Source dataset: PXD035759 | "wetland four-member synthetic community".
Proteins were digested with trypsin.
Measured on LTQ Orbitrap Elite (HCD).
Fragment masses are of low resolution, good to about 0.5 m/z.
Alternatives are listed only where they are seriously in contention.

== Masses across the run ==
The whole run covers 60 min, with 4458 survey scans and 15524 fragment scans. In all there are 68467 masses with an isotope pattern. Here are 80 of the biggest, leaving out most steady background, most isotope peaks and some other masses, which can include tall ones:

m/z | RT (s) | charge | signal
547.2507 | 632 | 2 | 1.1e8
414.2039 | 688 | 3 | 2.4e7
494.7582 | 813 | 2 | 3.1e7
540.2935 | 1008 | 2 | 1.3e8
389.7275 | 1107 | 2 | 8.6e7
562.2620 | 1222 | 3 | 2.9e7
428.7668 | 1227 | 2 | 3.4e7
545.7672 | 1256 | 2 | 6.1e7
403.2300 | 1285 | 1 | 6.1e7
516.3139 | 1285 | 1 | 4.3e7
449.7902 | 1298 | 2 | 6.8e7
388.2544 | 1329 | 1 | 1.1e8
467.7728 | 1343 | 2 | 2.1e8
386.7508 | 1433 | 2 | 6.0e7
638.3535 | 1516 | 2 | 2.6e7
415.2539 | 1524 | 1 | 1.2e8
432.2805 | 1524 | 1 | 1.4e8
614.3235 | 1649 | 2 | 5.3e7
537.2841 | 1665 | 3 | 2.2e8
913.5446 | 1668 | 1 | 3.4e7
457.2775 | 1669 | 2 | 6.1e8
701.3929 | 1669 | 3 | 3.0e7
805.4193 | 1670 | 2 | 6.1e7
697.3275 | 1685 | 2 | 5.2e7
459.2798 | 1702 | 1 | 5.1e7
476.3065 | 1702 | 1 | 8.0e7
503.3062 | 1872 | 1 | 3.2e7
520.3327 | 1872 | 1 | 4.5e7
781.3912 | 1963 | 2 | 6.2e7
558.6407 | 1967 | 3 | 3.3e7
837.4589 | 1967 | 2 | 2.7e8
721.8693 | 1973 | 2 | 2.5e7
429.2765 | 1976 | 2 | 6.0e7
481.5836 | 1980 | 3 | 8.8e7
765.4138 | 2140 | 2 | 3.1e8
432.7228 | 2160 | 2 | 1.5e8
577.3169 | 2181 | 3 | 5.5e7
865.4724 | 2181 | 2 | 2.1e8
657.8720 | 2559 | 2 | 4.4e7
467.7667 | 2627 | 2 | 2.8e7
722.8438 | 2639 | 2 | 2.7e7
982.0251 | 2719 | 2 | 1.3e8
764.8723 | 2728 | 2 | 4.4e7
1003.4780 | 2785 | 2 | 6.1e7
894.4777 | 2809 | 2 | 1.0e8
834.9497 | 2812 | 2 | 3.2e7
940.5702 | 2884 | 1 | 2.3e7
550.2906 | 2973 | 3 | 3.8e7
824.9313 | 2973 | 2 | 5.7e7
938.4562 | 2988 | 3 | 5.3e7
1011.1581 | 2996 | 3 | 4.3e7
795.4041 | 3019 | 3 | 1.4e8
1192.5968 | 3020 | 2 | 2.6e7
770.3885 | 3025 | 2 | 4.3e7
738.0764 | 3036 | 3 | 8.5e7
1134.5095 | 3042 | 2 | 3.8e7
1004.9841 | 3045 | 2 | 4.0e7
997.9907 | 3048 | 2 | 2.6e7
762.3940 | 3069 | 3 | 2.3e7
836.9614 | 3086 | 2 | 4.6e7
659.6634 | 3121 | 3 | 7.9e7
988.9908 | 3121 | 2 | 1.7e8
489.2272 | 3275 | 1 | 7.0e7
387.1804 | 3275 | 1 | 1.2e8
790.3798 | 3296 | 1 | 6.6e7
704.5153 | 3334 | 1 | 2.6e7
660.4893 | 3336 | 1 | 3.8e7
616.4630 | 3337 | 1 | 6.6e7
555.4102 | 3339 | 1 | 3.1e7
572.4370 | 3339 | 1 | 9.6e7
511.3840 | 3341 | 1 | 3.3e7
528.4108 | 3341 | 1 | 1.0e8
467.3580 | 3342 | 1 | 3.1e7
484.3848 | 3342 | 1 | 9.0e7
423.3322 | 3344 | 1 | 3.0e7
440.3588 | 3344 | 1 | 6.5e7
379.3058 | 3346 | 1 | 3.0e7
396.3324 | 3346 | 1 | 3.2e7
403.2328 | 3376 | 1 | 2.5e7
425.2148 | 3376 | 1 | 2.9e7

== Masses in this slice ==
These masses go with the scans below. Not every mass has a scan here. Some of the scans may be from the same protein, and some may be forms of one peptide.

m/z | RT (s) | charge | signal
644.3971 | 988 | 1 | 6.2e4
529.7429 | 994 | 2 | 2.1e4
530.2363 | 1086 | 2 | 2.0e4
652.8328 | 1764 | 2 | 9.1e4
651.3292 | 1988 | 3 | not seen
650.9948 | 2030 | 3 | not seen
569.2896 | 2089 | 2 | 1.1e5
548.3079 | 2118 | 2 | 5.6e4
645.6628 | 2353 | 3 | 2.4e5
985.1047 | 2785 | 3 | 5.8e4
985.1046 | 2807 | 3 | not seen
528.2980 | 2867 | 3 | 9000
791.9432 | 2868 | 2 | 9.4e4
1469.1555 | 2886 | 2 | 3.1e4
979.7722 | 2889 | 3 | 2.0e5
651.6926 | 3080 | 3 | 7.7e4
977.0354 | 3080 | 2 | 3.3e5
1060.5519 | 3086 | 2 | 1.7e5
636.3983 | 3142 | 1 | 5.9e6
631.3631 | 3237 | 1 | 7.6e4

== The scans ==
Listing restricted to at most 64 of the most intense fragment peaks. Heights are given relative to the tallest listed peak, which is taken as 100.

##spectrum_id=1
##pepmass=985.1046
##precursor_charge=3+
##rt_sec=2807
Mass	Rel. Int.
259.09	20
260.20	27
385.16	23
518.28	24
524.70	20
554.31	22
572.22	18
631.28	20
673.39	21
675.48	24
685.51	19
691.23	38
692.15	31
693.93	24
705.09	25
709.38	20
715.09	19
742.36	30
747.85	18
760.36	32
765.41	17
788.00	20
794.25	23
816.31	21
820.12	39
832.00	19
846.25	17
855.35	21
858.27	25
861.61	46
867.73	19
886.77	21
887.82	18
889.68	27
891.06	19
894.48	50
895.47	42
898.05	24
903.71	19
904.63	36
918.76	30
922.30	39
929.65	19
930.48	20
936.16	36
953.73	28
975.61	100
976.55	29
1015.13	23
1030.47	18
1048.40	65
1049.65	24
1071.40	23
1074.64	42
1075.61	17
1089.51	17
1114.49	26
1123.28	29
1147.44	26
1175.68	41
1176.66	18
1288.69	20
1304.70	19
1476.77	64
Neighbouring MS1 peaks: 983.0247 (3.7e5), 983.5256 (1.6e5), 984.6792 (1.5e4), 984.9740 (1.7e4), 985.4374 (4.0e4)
Assignments:
260.20 y2
518.28 y4
631.28 y5
760.36 y6
861.61 y7
975.61 y8
1074.64 y9
1175.68 y10
1304.70 y11
1476.77 y13
953.73 y17²⁺
1123.28 y20²⁺
709.38 b6
1048.40 b9
1147.44 b10
259.09 b2-H2O
691.23 b6-H2O
1030.47 b9-H2O
976.55 y8 iso1
1075.61 y9 iso1
1176.66 y10 iso1
Candidate: EM[+15.9949]ESDTPEIVDSQGDETVNTEIEELK, 99%
Source protein: Protein GrpE (grpE, B8I306)

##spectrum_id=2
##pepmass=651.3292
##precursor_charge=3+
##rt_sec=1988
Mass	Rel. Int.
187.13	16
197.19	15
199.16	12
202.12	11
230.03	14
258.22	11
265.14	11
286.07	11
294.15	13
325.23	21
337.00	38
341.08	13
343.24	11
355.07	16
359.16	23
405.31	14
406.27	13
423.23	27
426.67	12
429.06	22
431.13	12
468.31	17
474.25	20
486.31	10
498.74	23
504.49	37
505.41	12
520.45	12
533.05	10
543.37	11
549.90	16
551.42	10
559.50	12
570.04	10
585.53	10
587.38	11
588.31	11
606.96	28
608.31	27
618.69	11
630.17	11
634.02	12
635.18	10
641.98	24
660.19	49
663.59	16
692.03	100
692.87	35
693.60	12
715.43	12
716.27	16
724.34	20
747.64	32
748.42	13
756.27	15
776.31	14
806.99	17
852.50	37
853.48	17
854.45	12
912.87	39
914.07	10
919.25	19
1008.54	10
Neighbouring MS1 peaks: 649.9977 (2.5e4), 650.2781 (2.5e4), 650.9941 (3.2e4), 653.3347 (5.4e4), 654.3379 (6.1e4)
Assignments:
359.16 y3
474.25 y4
587.38 y5
294.15 y5²⁺
724.34 y6
852.50 y8
549.90 y10²⁺
606.96 y11²⁺
663.59 y12²⁺
692.03 y13²⁺
504.49 y14³⁺
423.23 b4-H2O
199.16 a2
608.31 b6-H2O or y17³⁺
Candidate: EPLTQGINM[+15.9949]VGAHIDSPR selected as M+1, 98%
Source protein: M18 family aminopeptidase (Ccel_1926, B8I3D1)

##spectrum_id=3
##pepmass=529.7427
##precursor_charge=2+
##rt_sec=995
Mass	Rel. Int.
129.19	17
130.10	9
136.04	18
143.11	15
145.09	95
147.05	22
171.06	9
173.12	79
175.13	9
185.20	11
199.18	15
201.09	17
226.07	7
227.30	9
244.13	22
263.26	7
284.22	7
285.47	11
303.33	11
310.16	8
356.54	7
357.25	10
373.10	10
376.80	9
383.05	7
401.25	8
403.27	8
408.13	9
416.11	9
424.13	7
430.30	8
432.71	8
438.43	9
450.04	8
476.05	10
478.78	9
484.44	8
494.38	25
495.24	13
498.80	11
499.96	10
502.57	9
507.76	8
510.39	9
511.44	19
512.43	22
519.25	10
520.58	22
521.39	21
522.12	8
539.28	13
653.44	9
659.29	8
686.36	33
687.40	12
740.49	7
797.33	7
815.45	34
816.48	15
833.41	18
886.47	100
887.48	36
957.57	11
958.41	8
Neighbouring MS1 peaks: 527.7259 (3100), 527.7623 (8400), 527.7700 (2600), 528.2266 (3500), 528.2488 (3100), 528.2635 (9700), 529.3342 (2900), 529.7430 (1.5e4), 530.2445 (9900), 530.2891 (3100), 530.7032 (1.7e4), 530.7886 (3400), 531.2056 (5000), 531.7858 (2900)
Assignments:
147.05 y1
310.16 y2
424.13 y3
539.28 y4
686.36 y5
815.45 y6
886.47 y7
957.57 y8
173.12 b2
244.13 b3
373.10 b4
129.19 y1-H2O
797.33 y6-H2O
226.07 b3-H2O
145.09 a2
136.04 Y immonium
687.40 y5 iso1
816.48 y6 iso1
887.48 y7 iso1
958.41 y8 iso1
Candidate: TAAEFDNYK, 99%
Source protein: Protein GrpE (grpE, B8I306)

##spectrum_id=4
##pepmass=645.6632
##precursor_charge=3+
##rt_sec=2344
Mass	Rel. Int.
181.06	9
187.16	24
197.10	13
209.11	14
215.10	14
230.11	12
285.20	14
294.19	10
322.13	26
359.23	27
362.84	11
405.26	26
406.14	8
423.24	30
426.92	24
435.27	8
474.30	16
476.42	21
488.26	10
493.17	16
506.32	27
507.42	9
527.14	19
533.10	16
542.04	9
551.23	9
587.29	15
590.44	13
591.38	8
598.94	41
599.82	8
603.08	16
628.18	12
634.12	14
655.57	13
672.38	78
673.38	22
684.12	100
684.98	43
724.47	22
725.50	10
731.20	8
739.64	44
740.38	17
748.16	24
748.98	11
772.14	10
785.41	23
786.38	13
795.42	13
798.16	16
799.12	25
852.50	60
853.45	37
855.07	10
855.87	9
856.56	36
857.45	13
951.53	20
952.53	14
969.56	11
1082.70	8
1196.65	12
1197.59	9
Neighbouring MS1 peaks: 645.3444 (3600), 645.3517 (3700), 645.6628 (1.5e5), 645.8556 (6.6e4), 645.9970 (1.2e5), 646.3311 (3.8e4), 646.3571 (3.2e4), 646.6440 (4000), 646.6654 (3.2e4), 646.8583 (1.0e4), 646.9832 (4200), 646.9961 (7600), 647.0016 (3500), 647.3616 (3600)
Assignments:
359.23 y3
474.30 y4
587.29 y5
294.19 y5²⁺
724.47 y6
362.84 y6²⁺
795.42 y7
852.50 y8
426.92 y8²⁺
951.53 y9
476.42 y9²⁺
1082.70 y10
542.04 y10²⁺
1196.65 y11
598.94 y11²⁺
655.57 y12²⁺
684.12 y13²⁺
748.16 y14²⁺
855.07 y16²⁺
731.20 b14²⁺
209.11 b2-H2O
423.24 b4-H2O
725.50 y6 iso1
952.53 y9 iso1
1197.59 y11 iso1
Candidate: EPLTQGINMVGAHIDSPR, 99%
Source protein: M18 family aminopeptidase (Ccel_1926, B8I3D1)

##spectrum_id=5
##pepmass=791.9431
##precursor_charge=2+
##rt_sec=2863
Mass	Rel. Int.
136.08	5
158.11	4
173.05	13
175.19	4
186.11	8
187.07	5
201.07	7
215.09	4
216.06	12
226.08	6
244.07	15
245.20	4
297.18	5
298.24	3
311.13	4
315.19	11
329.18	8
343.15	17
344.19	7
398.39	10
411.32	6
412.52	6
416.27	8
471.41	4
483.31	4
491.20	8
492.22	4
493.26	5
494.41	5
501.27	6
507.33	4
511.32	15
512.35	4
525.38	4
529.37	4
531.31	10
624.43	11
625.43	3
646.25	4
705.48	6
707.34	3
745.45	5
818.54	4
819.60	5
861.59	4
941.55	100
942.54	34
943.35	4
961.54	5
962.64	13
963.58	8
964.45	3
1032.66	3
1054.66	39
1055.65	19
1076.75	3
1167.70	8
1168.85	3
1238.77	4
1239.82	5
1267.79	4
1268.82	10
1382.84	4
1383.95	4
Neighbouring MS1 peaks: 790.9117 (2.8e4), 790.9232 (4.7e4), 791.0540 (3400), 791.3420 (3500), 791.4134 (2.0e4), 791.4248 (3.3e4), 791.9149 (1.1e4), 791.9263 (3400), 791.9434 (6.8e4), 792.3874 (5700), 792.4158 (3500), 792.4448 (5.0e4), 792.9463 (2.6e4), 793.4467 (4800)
Assignments:
175.19 y1
531.31 y4
646.25 y5
745.45 y6
941.55 y8
471.41 y8²⁺
1054.66 y9
1167.70 y10
1268.82 y11
1382.84 y12
201.07 b2
315.19 b3
416.27 b4
529.37 b5
158.11 y1-NH3
297.18 b3-H2O
511.32 b5-H2O
624.43 b6-H2O
173.05 a2
501.27 a5
942.54 y8 iso1
1055.65 y9 iso1
1168.85 y10 iso1
Candidate: TVNTLLPVVDNLER, 99%
Source protein: Protein GrpE (grpE, B8I306)

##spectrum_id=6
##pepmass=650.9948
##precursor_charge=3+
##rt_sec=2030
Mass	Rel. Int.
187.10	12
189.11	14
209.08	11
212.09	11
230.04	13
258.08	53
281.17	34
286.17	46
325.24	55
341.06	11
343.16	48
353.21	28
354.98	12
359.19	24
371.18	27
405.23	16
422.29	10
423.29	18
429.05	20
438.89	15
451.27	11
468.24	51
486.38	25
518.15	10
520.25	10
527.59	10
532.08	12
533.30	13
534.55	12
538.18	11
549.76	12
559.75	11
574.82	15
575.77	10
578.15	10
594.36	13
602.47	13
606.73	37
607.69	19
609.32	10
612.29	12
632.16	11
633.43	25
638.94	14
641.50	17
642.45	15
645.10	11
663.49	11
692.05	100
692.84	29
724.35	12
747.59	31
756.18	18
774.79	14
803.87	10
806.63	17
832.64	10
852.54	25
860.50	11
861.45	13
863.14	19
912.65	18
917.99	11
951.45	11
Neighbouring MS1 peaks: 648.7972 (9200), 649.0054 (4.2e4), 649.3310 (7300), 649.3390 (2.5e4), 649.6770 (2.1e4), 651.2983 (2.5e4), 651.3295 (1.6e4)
Relative to scan 4, this peptide measures about 15.99 Da heavier. Recurring here: scan 4's y3, y6, y8 and y9. Moved by the same mass, divided by the ion's charge: scan 4's y10²⁺ to 549.76, y11²⁺ to 606.73, y12²⁺ to 663.49, y13²⁺ to 692.05, y14²⁺ to 756.18.
Assignments:
359.19 y3
724.35 y6
852.54 y8
951.45 y9
549.76 y10²⁺
606.73 y11²⁺
663.49 y12²⁺
692.05 y13²⁺
756.18 y14²⁺
806.63 y15²⁺
863.14 y16²⁺
209.08 b2-H2O
423.29 b4-H2O
609.32 b6-NH3
645.10 parent-H2O³⁺
Candidate: EPLTQGINM[+15.9949]VGAHIDSPR, 99%
Source protein: M18 family aminopeptidase (Ccel_1926, B8I3D1)

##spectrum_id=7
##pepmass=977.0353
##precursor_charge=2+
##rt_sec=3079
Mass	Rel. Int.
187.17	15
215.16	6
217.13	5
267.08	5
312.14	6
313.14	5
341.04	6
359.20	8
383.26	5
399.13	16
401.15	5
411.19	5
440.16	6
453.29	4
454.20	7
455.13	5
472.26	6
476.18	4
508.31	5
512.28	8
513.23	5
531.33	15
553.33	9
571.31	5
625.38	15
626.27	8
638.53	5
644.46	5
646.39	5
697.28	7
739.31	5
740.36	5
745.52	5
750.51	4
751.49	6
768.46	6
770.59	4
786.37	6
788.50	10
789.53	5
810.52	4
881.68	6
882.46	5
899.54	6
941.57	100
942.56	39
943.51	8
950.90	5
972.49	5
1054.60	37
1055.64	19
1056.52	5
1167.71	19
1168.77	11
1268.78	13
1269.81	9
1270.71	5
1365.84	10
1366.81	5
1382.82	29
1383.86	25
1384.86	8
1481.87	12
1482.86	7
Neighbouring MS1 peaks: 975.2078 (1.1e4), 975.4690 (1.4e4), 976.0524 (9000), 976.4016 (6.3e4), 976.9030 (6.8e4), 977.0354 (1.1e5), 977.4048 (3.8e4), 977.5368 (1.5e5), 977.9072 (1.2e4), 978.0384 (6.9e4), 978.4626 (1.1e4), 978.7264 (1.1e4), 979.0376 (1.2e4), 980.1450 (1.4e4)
Compared with scan 5, the neutral mass is about 370.18 Da heavier. Shared peaks include that scan's y4, y5, y6, y8, y9, y10, y11 and y12. Shifted by that mass: scan 5's b2 to 571.31 (b6 here), b4 to 786.37 (b8 here), b5 to 899.54 (b9 here).
Assignments:
531.33 y4
646.39 y5
745.52 y6
941.57 y8
1054.60 y9
1167.71 y10
1268.78 y11
1382.82 y12
1481.87 y13
472.26 b5
571.31 b6
786.37 b8
899.54 b9
1365.84 y12-NH3
454.20 b5-H2O
553.33 b6-H2O
768.46 b8-H2O
942.56 y8 iso1
1055.64 y9 iso1
1168.77 y10 iso1
1269.81 y11 iso1
1366.81 y12-NH3 iso1
1383.86 y12 iso1
1482.86 y13 iso1
Candidate: AAIDTVNTLLPVVDNLER, 99%
Source protein: Protein GrpE (grpE, B8I306)

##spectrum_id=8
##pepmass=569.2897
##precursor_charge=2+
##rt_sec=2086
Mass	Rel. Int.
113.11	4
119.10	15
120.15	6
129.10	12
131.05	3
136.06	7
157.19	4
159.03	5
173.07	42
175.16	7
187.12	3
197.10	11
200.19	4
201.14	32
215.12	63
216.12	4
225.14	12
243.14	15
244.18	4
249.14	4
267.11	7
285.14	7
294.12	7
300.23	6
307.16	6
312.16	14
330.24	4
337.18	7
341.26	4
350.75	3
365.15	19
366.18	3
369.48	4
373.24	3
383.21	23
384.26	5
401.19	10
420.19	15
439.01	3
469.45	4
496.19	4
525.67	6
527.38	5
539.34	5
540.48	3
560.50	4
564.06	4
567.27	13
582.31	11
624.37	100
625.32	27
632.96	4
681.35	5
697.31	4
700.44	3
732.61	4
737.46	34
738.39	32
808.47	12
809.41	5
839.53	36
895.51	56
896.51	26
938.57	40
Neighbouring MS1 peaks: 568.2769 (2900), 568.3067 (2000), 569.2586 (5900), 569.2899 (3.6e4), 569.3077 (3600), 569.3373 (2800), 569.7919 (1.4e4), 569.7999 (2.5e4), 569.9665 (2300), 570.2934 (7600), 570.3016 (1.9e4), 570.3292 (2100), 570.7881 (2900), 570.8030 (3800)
Assignments:
175.16 y1
420.19 y4
567.27 y5
624.37 y6
737.46 y7
808.47 y8
895.51 y9
243.14 b2
330.24 b3
401.19 b4
157.19 y1-H2O
225.14 b2-H2O
312.16 b3-H2O
383.21 b4-H2O
700.44 b7-H2O
215.12 a2
373.24 a4
384.26 b4-H2O iso1
625.32 y6 iso1
809.41 y8 iso1
896.51 y9 iso1
Candidate: EISAIGFGGMR, 99%
Source protein: Aldo/keto reductase (Ccel_2306, B8I4Y9)

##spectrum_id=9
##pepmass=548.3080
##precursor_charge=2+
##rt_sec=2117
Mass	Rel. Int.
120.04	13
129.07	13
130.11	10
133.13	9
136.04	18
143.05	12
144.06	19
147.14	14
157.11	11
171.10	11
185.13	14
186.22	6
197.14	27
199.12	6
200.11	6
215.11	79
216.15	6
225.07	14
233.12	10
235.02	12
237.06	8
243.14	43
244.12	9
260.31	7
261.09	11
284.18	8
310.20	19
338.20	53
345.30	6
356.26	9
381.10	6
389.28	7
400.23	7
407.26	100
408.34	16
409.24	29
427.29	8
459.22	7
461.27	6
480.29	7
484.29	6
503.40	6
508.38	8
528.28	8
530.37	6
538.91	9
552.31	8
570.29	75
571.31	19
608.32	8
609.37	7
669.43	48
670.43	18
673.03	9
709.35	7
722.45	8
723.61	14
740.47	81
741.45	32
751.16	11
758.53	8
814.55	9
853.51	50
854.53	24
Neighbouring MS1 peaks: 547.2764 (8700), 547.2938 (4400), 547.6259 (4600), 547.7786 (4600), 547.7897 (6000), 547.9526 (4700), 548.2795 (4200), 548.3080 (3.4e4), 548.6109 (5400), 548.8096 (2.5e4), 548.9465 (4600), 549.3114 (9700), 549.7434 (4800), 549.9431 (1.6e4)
Assignments:
147.14 y1
310.20 y2
407.26 y3
570.29 y4
669.43 y5
740.47 y6
853.51 y7
243.14 b2
356.26 b3
427.29 b4
129.07 y1-H2O
389.28 y3-H2O
552.31 y4-H2O
722.45 y6-H2O
225.07 b2-H2O
338.20 b3-H2O
409.24 b4-H2O
508.38 b5-H2O
215.11 a2
758.53 a7
136.04 Y immonium
408.34 y3 iso1
571.31 y4 iso1
670.43 y5 iso1
741.45 y6 iso1
854.53 y7 iso1
Candidate: ELLAVYPYK, 99%
Source protein: Uncharacterized protein (Ccel_1141, B8HZZ8)

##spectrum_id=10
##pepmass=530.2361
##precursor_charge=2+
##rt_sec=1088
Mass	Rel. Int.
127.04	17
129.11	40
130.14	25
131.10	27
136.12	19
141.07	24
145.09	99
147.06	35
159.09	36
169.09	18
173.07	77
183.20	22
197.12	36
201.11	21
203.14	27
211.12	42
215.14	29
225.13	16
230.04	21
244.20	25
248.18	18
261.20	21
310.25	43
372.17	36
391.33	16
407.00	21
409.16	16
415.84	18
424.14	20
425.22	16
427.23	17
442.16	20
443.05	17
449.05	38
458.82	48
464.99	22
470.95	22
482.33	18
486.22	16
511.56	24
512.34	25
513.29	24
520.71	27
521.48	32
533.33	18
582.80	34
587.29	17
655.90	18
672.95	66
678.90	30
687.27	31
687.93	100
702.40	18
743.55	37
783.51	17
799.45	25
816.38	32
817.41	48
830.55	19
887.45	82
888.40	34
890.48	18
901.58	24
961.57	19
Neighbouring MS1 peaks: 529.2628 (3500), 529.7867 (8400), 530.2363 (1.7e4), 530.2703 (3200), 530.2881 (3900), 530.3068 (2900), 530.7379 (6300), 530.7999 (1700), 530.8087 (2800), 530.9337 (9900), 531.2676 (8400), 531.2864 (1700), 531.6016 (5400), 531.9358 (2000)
Against scan 3, this peptide measures about 0.99 Da heavier. Recurring here: that scan's b2, b3, y1 and y2.
Assignments:
147.06 y1
310.25 y2
425.22 y3
687.27 y5
816.38 y6
887.45 y7
173.07 b2
244.20 b3
129.11 y1-H2O
145.09 a2
521.48 parent-H2O²⁺
136.12 Y immonium
888.40 y7 iso1
Candidate: TAAEFDN[+0.9840]YK, 95%
Source protein: Protein GrpE (grpE, B8I306)

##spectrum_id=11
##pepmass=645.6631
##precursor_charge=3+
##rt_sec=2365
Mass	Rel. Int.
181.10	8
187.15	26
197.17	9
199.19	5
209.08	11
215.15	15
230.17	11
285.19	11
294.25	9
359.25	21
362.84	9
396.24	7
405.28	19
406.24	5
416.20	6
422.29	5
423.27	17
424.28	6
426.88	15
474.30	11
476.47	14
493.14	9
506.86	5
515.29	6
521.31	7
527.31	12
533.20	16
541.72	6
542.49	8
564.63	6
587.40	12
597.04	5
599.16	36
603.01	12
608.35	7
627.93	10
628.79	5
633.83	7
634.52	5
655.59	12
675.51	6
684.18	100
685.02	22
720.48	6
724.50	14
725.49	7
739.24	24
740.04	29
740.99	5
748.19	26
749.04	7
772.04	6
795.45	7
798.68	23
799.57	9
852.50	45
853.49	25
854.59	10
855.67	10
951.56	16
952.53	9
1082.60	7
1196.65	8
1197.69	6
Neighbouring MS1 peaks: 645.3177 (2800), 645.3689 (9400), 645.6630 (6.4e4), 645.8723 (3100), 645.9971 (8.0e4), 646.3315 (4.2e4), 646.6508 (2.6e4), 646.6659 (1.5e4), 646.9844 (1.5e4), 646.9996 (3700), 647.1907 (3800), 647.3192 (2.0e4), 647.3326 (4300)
Same precursor as scan 4 and at about the same time. Shared peaks include that scan's y9, y9²⁺, y10, y11, y11²⁺, y12²⁺, y13²⁺ and y14²⁺.
Assignments:
359.25 y3
474.30 y4
587.40 y5
294.25 y5²⁺
724.50 y6
362.84 y6²⁺
795.45 y7
852.50 y8
426.88 y8²⁺
951.56 y9
476.47 y9²⁺
1082.60 y10
1196.65 y11
599.16 y11²⁺
655.59 y12²⁺
684.18 y13²⁺
748.19 y14²⁺
798.68 y15²⁺
603.01 y17³⁺
542.49 b10²⁺
209.08 b2-H2O
423.27 b4-H2O
608.35 b6-H2O
199.19 a2
493.14 b9²⁺ or y14-H2O³⁺
424.28 b4-H2O iso1
725.49 y6 iso1
952.53 y9 iso1
1197.69 y11 iso1
Candidate: EPLTQGINMVGAHIDSPR, 99%
Source protein: M18 family aminopeptidase (Ccel_1926, B8I3D1)

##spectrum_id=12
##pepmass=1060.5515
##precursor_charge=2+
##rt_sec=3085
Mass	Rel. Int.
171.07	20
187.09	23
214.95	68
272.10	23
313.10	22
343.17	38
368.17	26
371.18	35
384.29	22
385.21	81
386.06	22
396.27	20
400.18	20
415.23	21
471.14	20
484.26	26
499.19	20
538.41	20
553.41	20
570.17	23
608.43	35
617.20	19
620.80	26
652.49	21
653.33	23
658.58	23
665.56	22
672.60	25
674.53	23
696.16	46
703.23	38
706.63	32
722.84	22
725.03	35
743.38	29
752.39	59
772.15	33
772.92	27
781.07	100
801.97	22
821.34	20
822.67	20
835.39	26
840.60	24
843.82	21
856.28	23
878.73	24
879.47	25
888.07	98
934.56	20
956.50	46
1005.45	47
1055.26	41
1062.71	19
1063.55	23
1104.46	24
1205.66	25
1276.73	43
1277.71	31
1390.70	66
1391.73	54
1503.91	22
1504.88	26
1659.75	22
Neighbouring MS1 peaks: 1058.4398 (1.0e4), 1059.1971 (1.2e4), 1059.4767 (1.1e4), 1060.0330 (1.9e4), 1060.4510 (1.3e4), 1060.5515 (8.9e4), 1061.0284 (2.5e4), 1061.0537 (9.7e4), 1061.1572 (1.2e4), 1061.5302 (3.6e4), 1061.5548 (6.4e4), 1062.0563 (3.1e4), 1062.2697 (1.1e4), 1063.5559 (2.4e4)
Assignments:
617.20 y6
214.95 b2
385.21 b4
499.19 b6
1205.66 b13
1276.73 b14
1390.70 b15
696.16 b15²⁺
1503.91 b16
781.07 b17²⁺
1659.75 b18
538.41 b7-H2O
187.09 a2
471.14 a6
752.39 b9-H2O or b16²⁺
888.07 b19²⁺ or y19-H2O²⁺
386.06 b4 iso1
1277.71 b14 iso1
1391.73 b15 iso1
1504.88 b16 iso1
Candidate: VDLGGGGTIAQHVANLGVDVLD, 99%
Source protein: M18 family aminopeptidase (Ccel_1926, B8I3D1)

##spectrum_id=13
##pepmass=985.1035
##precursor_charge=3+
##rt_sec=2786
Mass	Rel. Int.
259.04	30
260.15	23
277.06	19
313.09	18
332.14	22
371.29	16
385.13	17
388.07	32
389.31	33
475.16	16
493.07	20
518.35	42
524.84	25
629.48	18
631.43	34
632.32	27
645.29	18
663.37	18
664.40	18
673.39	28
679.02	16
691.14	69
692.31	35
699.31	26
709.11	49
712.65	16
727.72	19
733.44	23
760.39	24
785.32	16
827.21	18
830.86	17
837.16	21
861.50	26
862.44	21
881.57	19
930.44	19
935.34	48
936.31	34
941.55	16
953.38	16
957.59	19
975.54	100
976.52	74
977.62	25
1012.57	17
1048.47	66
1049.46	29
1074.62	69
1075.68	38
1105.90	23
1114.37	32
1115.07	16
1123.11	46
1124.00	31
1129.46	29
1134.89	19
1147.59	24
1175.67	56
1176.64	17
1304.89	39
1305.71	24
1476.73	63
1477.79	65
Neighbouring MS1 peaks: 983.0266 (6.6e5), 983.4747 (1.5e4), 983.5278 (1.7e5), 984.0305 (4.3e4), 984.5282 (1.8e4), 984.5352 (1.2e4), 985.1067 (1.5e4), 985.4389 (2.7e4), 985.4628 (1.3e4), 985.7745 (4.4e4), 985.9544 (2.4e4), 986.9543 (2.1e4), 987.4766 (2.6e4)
The same precursor as scan 1 and at about the same time. Shared peaks include that scan's y7, y8, y9, y10, y11, y13, y17²⁺ and y20²⁺.
Assignments:
389.31 y3
518.35 y4
631.43 y5
760.39 y6
861.50 y7
975.54 y8
1074.62 y9
1175.67 y10
1304.89 y11
1476.73 y13
953.38 y17²⁺
1123.11 y20²⁺
277.06 b2
493.07 b4
935.34 b8
1048.47 b9
1147.59 b10
1477.79 b13
371.29 y3-H2O
957.59 y8-H2O
259.04 b2-H2O
475.16 b4-H2O
1129.46 b10-H2O
936.31 b8 iso1
976.52 y8 iso1
1049.46 b9 iso1
1075.68 y9 iso1
1176.64 y10 iso1
1305.71 y11 iso1
Candidate: EM[+15.9949]ESDTPEIVDSQGDETVNTEIEELK, 99%
Source protein: Protein GrpE (grpE, B8I306)

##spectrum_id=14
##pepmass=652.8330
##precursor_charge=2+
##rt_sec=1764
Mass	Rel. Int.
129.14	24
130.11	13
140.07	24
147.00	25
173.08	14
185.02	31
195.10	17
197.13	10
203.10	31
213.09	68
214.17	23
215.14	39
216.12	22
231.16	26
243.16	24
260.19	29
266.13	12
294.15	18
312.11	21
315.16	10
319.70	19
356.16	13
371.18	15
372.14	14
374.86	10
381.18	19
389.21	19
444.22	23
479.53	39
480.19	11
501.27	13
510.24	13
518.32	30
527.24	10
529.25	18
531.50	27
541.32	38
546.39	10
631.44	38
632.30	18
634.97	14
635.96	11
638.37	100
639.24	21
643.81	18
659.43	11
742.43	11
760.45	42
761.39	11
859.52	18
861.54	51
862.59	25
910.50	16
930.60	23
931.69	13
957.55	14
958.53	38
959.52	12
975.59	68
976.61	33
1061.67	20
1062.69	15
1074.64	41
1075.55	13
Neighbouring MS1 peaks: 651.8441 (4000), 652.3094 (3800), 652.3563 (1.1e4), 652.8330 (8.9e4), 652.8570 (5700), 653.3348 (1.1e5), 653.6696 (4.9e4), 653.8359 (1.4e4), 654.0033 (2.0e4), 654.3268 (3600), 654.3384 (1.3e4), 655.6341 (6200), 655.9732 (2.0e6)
Against scan 13, the neutral mass is about 1648.64 Da lighter. Recurring here: scan 13's y3, y4, y5, y6, y7, y8 and y9.
Assignments:
260.19 y2
389.21 y3
518.32 y4
631.44 y5
760.45 y6
861.54 y7
975.59 y8
1074.64 y9
231.16 b2
444.22 b4
129.14 y1-H2O
501.27 y4-NH3
742.43 y6-H2O
957.55 y8-H2O
958.53 y8-NH3
213.09 b2-H2O
312.11 b3-H2O
527.24 b5-H2O
203.10 a2
643.81 parent-H2O²⁺
632.30 y5 iso1
761.39 y6 iso1
862.59 y7 iso1
959.52 y8-NH3 iso1
976.61 y8 iso1
1075.55 y9 iso1
Candidate: ETVNTEIEELK, 99%
Source protein: Protein GrpE (grpE, B8I306)

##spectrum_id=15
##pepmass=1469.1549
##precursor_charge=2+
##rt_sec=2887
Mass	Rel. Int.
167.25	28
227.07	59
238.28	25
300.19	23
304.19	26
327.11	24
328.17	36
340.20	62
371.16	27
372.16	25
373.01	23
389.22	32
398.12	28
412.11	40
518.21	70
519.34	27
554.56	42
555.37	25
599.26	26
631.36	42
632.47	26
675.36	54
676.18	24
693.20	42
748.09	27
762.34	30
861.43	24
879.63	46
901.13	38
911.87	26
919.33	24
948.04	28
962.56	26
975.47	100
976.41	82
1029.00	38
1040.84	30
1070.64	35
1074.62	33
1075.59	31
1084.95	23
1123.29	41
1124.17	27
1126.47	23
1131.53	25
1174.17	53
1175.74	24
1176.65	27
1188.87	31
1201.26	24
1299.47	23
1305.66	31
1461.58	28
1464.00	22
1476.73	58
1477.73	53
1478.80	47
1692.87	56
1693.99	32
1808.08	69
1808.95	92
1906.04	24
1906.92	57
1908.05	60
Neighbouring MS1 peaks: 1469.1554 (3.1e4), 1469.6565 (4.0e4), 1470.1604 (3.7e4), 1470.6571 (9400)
Compared with scan 13, this peptide measures about 15.99 Da lighter. Shared peaks include that scan's y3, y4, y5, y7, y8, y10, y13 and y20²⁺. Moved by the same mass: that scan's b8 to 919.33, b10 to 1131.53, b13 to 1461.58.
Assignments:
389.22 y3
518.21 y4
631.36 y5
861.43 y7
975.47 y8
1175.74 y10
1476.73 y13
1906.04 y17
1123.29 y20²⁺
693.20 b6
919.33 b8
1131.53 b10
1461.58 b13
371.16 y3-H2O
1074.62 y9 or y19²⁺
519.34 y4 iso1
1477.73 y13 iso1
Candidate: EMESDTPEIVDSQGDETVNTEIEELK, 90%
Source protein: Protein GrpE (grpE, B8I306)

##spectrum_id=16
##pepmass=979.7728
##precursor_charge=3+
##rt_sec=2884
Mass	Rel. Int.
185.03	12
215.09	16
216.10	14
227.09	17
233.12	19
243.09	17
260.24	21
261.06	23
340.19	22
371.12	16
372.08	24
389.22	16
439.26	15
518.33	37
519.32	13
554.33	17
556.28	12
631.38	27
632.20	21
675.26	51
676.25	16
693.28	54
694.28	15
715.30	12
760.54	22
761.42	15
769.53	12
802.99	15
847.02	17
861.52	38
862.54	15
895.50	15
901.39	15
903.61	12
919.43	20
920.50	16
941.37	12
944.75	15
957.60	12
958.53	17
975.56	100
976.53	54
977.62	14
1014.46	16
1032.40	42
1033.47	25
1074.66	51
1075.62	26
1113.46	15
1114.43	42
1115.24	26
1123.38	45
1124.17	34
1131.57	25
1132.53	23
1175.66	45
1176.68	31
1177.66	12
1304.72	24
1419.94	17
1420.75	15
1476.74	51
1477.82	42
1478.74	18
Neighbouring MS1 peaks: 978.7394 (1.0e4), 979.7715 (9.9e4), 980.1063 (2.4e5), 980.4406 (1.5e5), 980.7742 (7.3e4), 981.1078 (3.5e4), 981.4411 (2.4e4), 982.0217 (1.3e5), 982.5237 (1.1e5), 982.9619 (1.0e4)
The same neutral mass as scan 15, at another charge and at about the same time. The peaks in common include scan 15's y3, y4, y5, y7, y8, y10, y13 and y20²⁺.
Assignments:
260.24 y2
389.22 y3
518.33 y4
631.38 y5
760.54 y6
861.52 y7
975.56 y8
1074.66 y9
1175.66 y10
1304.72 y11
1476.74 y13
802.99 y14²⁺
1123.38 y20²⁺
261.06 b2
693.28 b6
919.43 b8
1032.40 b9
1131.57 b10
957.60 y8-H2O
958.53 y8-NH3
243.09 b2-H2O
675.26 b6-H2O
901.39 b8-H2O
1014.46 b9-H2O
1113.46 b10-H2O
233.12 a2
519.32 y4 iso1
676.25 b6-H2O iso1
694.28 b6 iso1
862.54 y7 iso1
976.53 y8 iso1
1033.47 b9 iso1
1075.62 y9 iso1
1176.68 y10 iso1
1477.82 y13 iso1
Candidate: EMESDTPEIVDSQGDETVNTEIEELK, 99%
Source protein: Protein GrpE (grpE, B8I306)

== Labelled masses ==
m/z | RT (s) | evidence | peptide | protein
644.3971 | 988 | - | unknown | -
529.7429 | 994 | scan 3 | TAAEFDNYK | grpE
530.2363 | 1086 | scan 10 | TAAEFDN[+0.9840]YK | grpE
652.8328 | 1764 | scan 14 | ETVNTEIEELK | grpE
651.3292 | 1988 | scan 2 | EPLTQGINM[+15.9949]VGAHIDSPR selected as M+1 | M18 family aminopeptidase (B8I3D1)
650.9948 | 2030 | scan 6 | EPLTQGINM[+15.9949]VGAHIDSPR | M18 family aminopeptidase (B8I3D1)
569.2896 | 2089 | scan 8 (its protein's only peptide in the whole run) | EISAIGFGGMR | Aldo/keto reductase (B8I4Y9) (rests on one peptide)
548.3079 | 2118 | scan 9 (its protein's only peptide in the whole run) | ELLAVYPYK | Uncharacterized protein (B8HZZ8) (rests on one peptide)
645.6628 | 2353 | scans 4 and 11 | EPLTQGINMVGAHIDSPR | M18 family aminopeptidase (B8I3D1)
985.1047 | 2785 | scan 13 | EM[+15.9949]ESDTPEIVDSQGDETVNTEIEELK | grpE
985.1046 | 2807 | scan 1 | EM[+15.9949]ESDTPEIVDSQGDETVNTEIEELK | grpE
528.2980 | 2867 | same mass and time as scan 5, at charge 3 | TVNTLLPVVDNLER | grpE
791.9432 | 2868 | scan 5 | TVNTLLPVVDNLER | grpE
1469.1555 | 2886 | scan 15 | EMESDTPEIVDSQGDETVNTEIEELK | grpE
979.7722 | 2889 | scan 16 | EMESDTPEIVDSQGDETVNTEIEELK | grpE
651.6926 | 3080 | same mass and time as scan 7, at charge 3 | AAIDTVNTLLPVVDNLER | grpE
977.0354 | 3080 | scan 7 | AAIDTVNTLLPVVDNLER | grpE
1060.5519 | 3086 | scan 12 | VDLGGGGTIAQHVANLGVDVLD | M18 family aminopeptidase (B8I3D1)
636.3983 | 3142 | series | probably a PEG-type polymer or detergent, one of a series with steps of C2H4O | -
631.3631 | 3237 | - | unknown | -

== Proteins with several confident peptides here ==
- Scans 1, 3, 5, 7, 10, 13, 14, 15 and 16: 5 peptides of Protein GrpE (grpE, B8I306). These scans cover residues 25-50, 70-78 and 92-109 of its 197 residues.
- Scans 2, 4, 6, 11 and 12: 2 peptides of M18 family aminopeptidase (Ccel_1926, B8I3D1). These scans cover residues 102-119 and 421-442 of its 476 residues.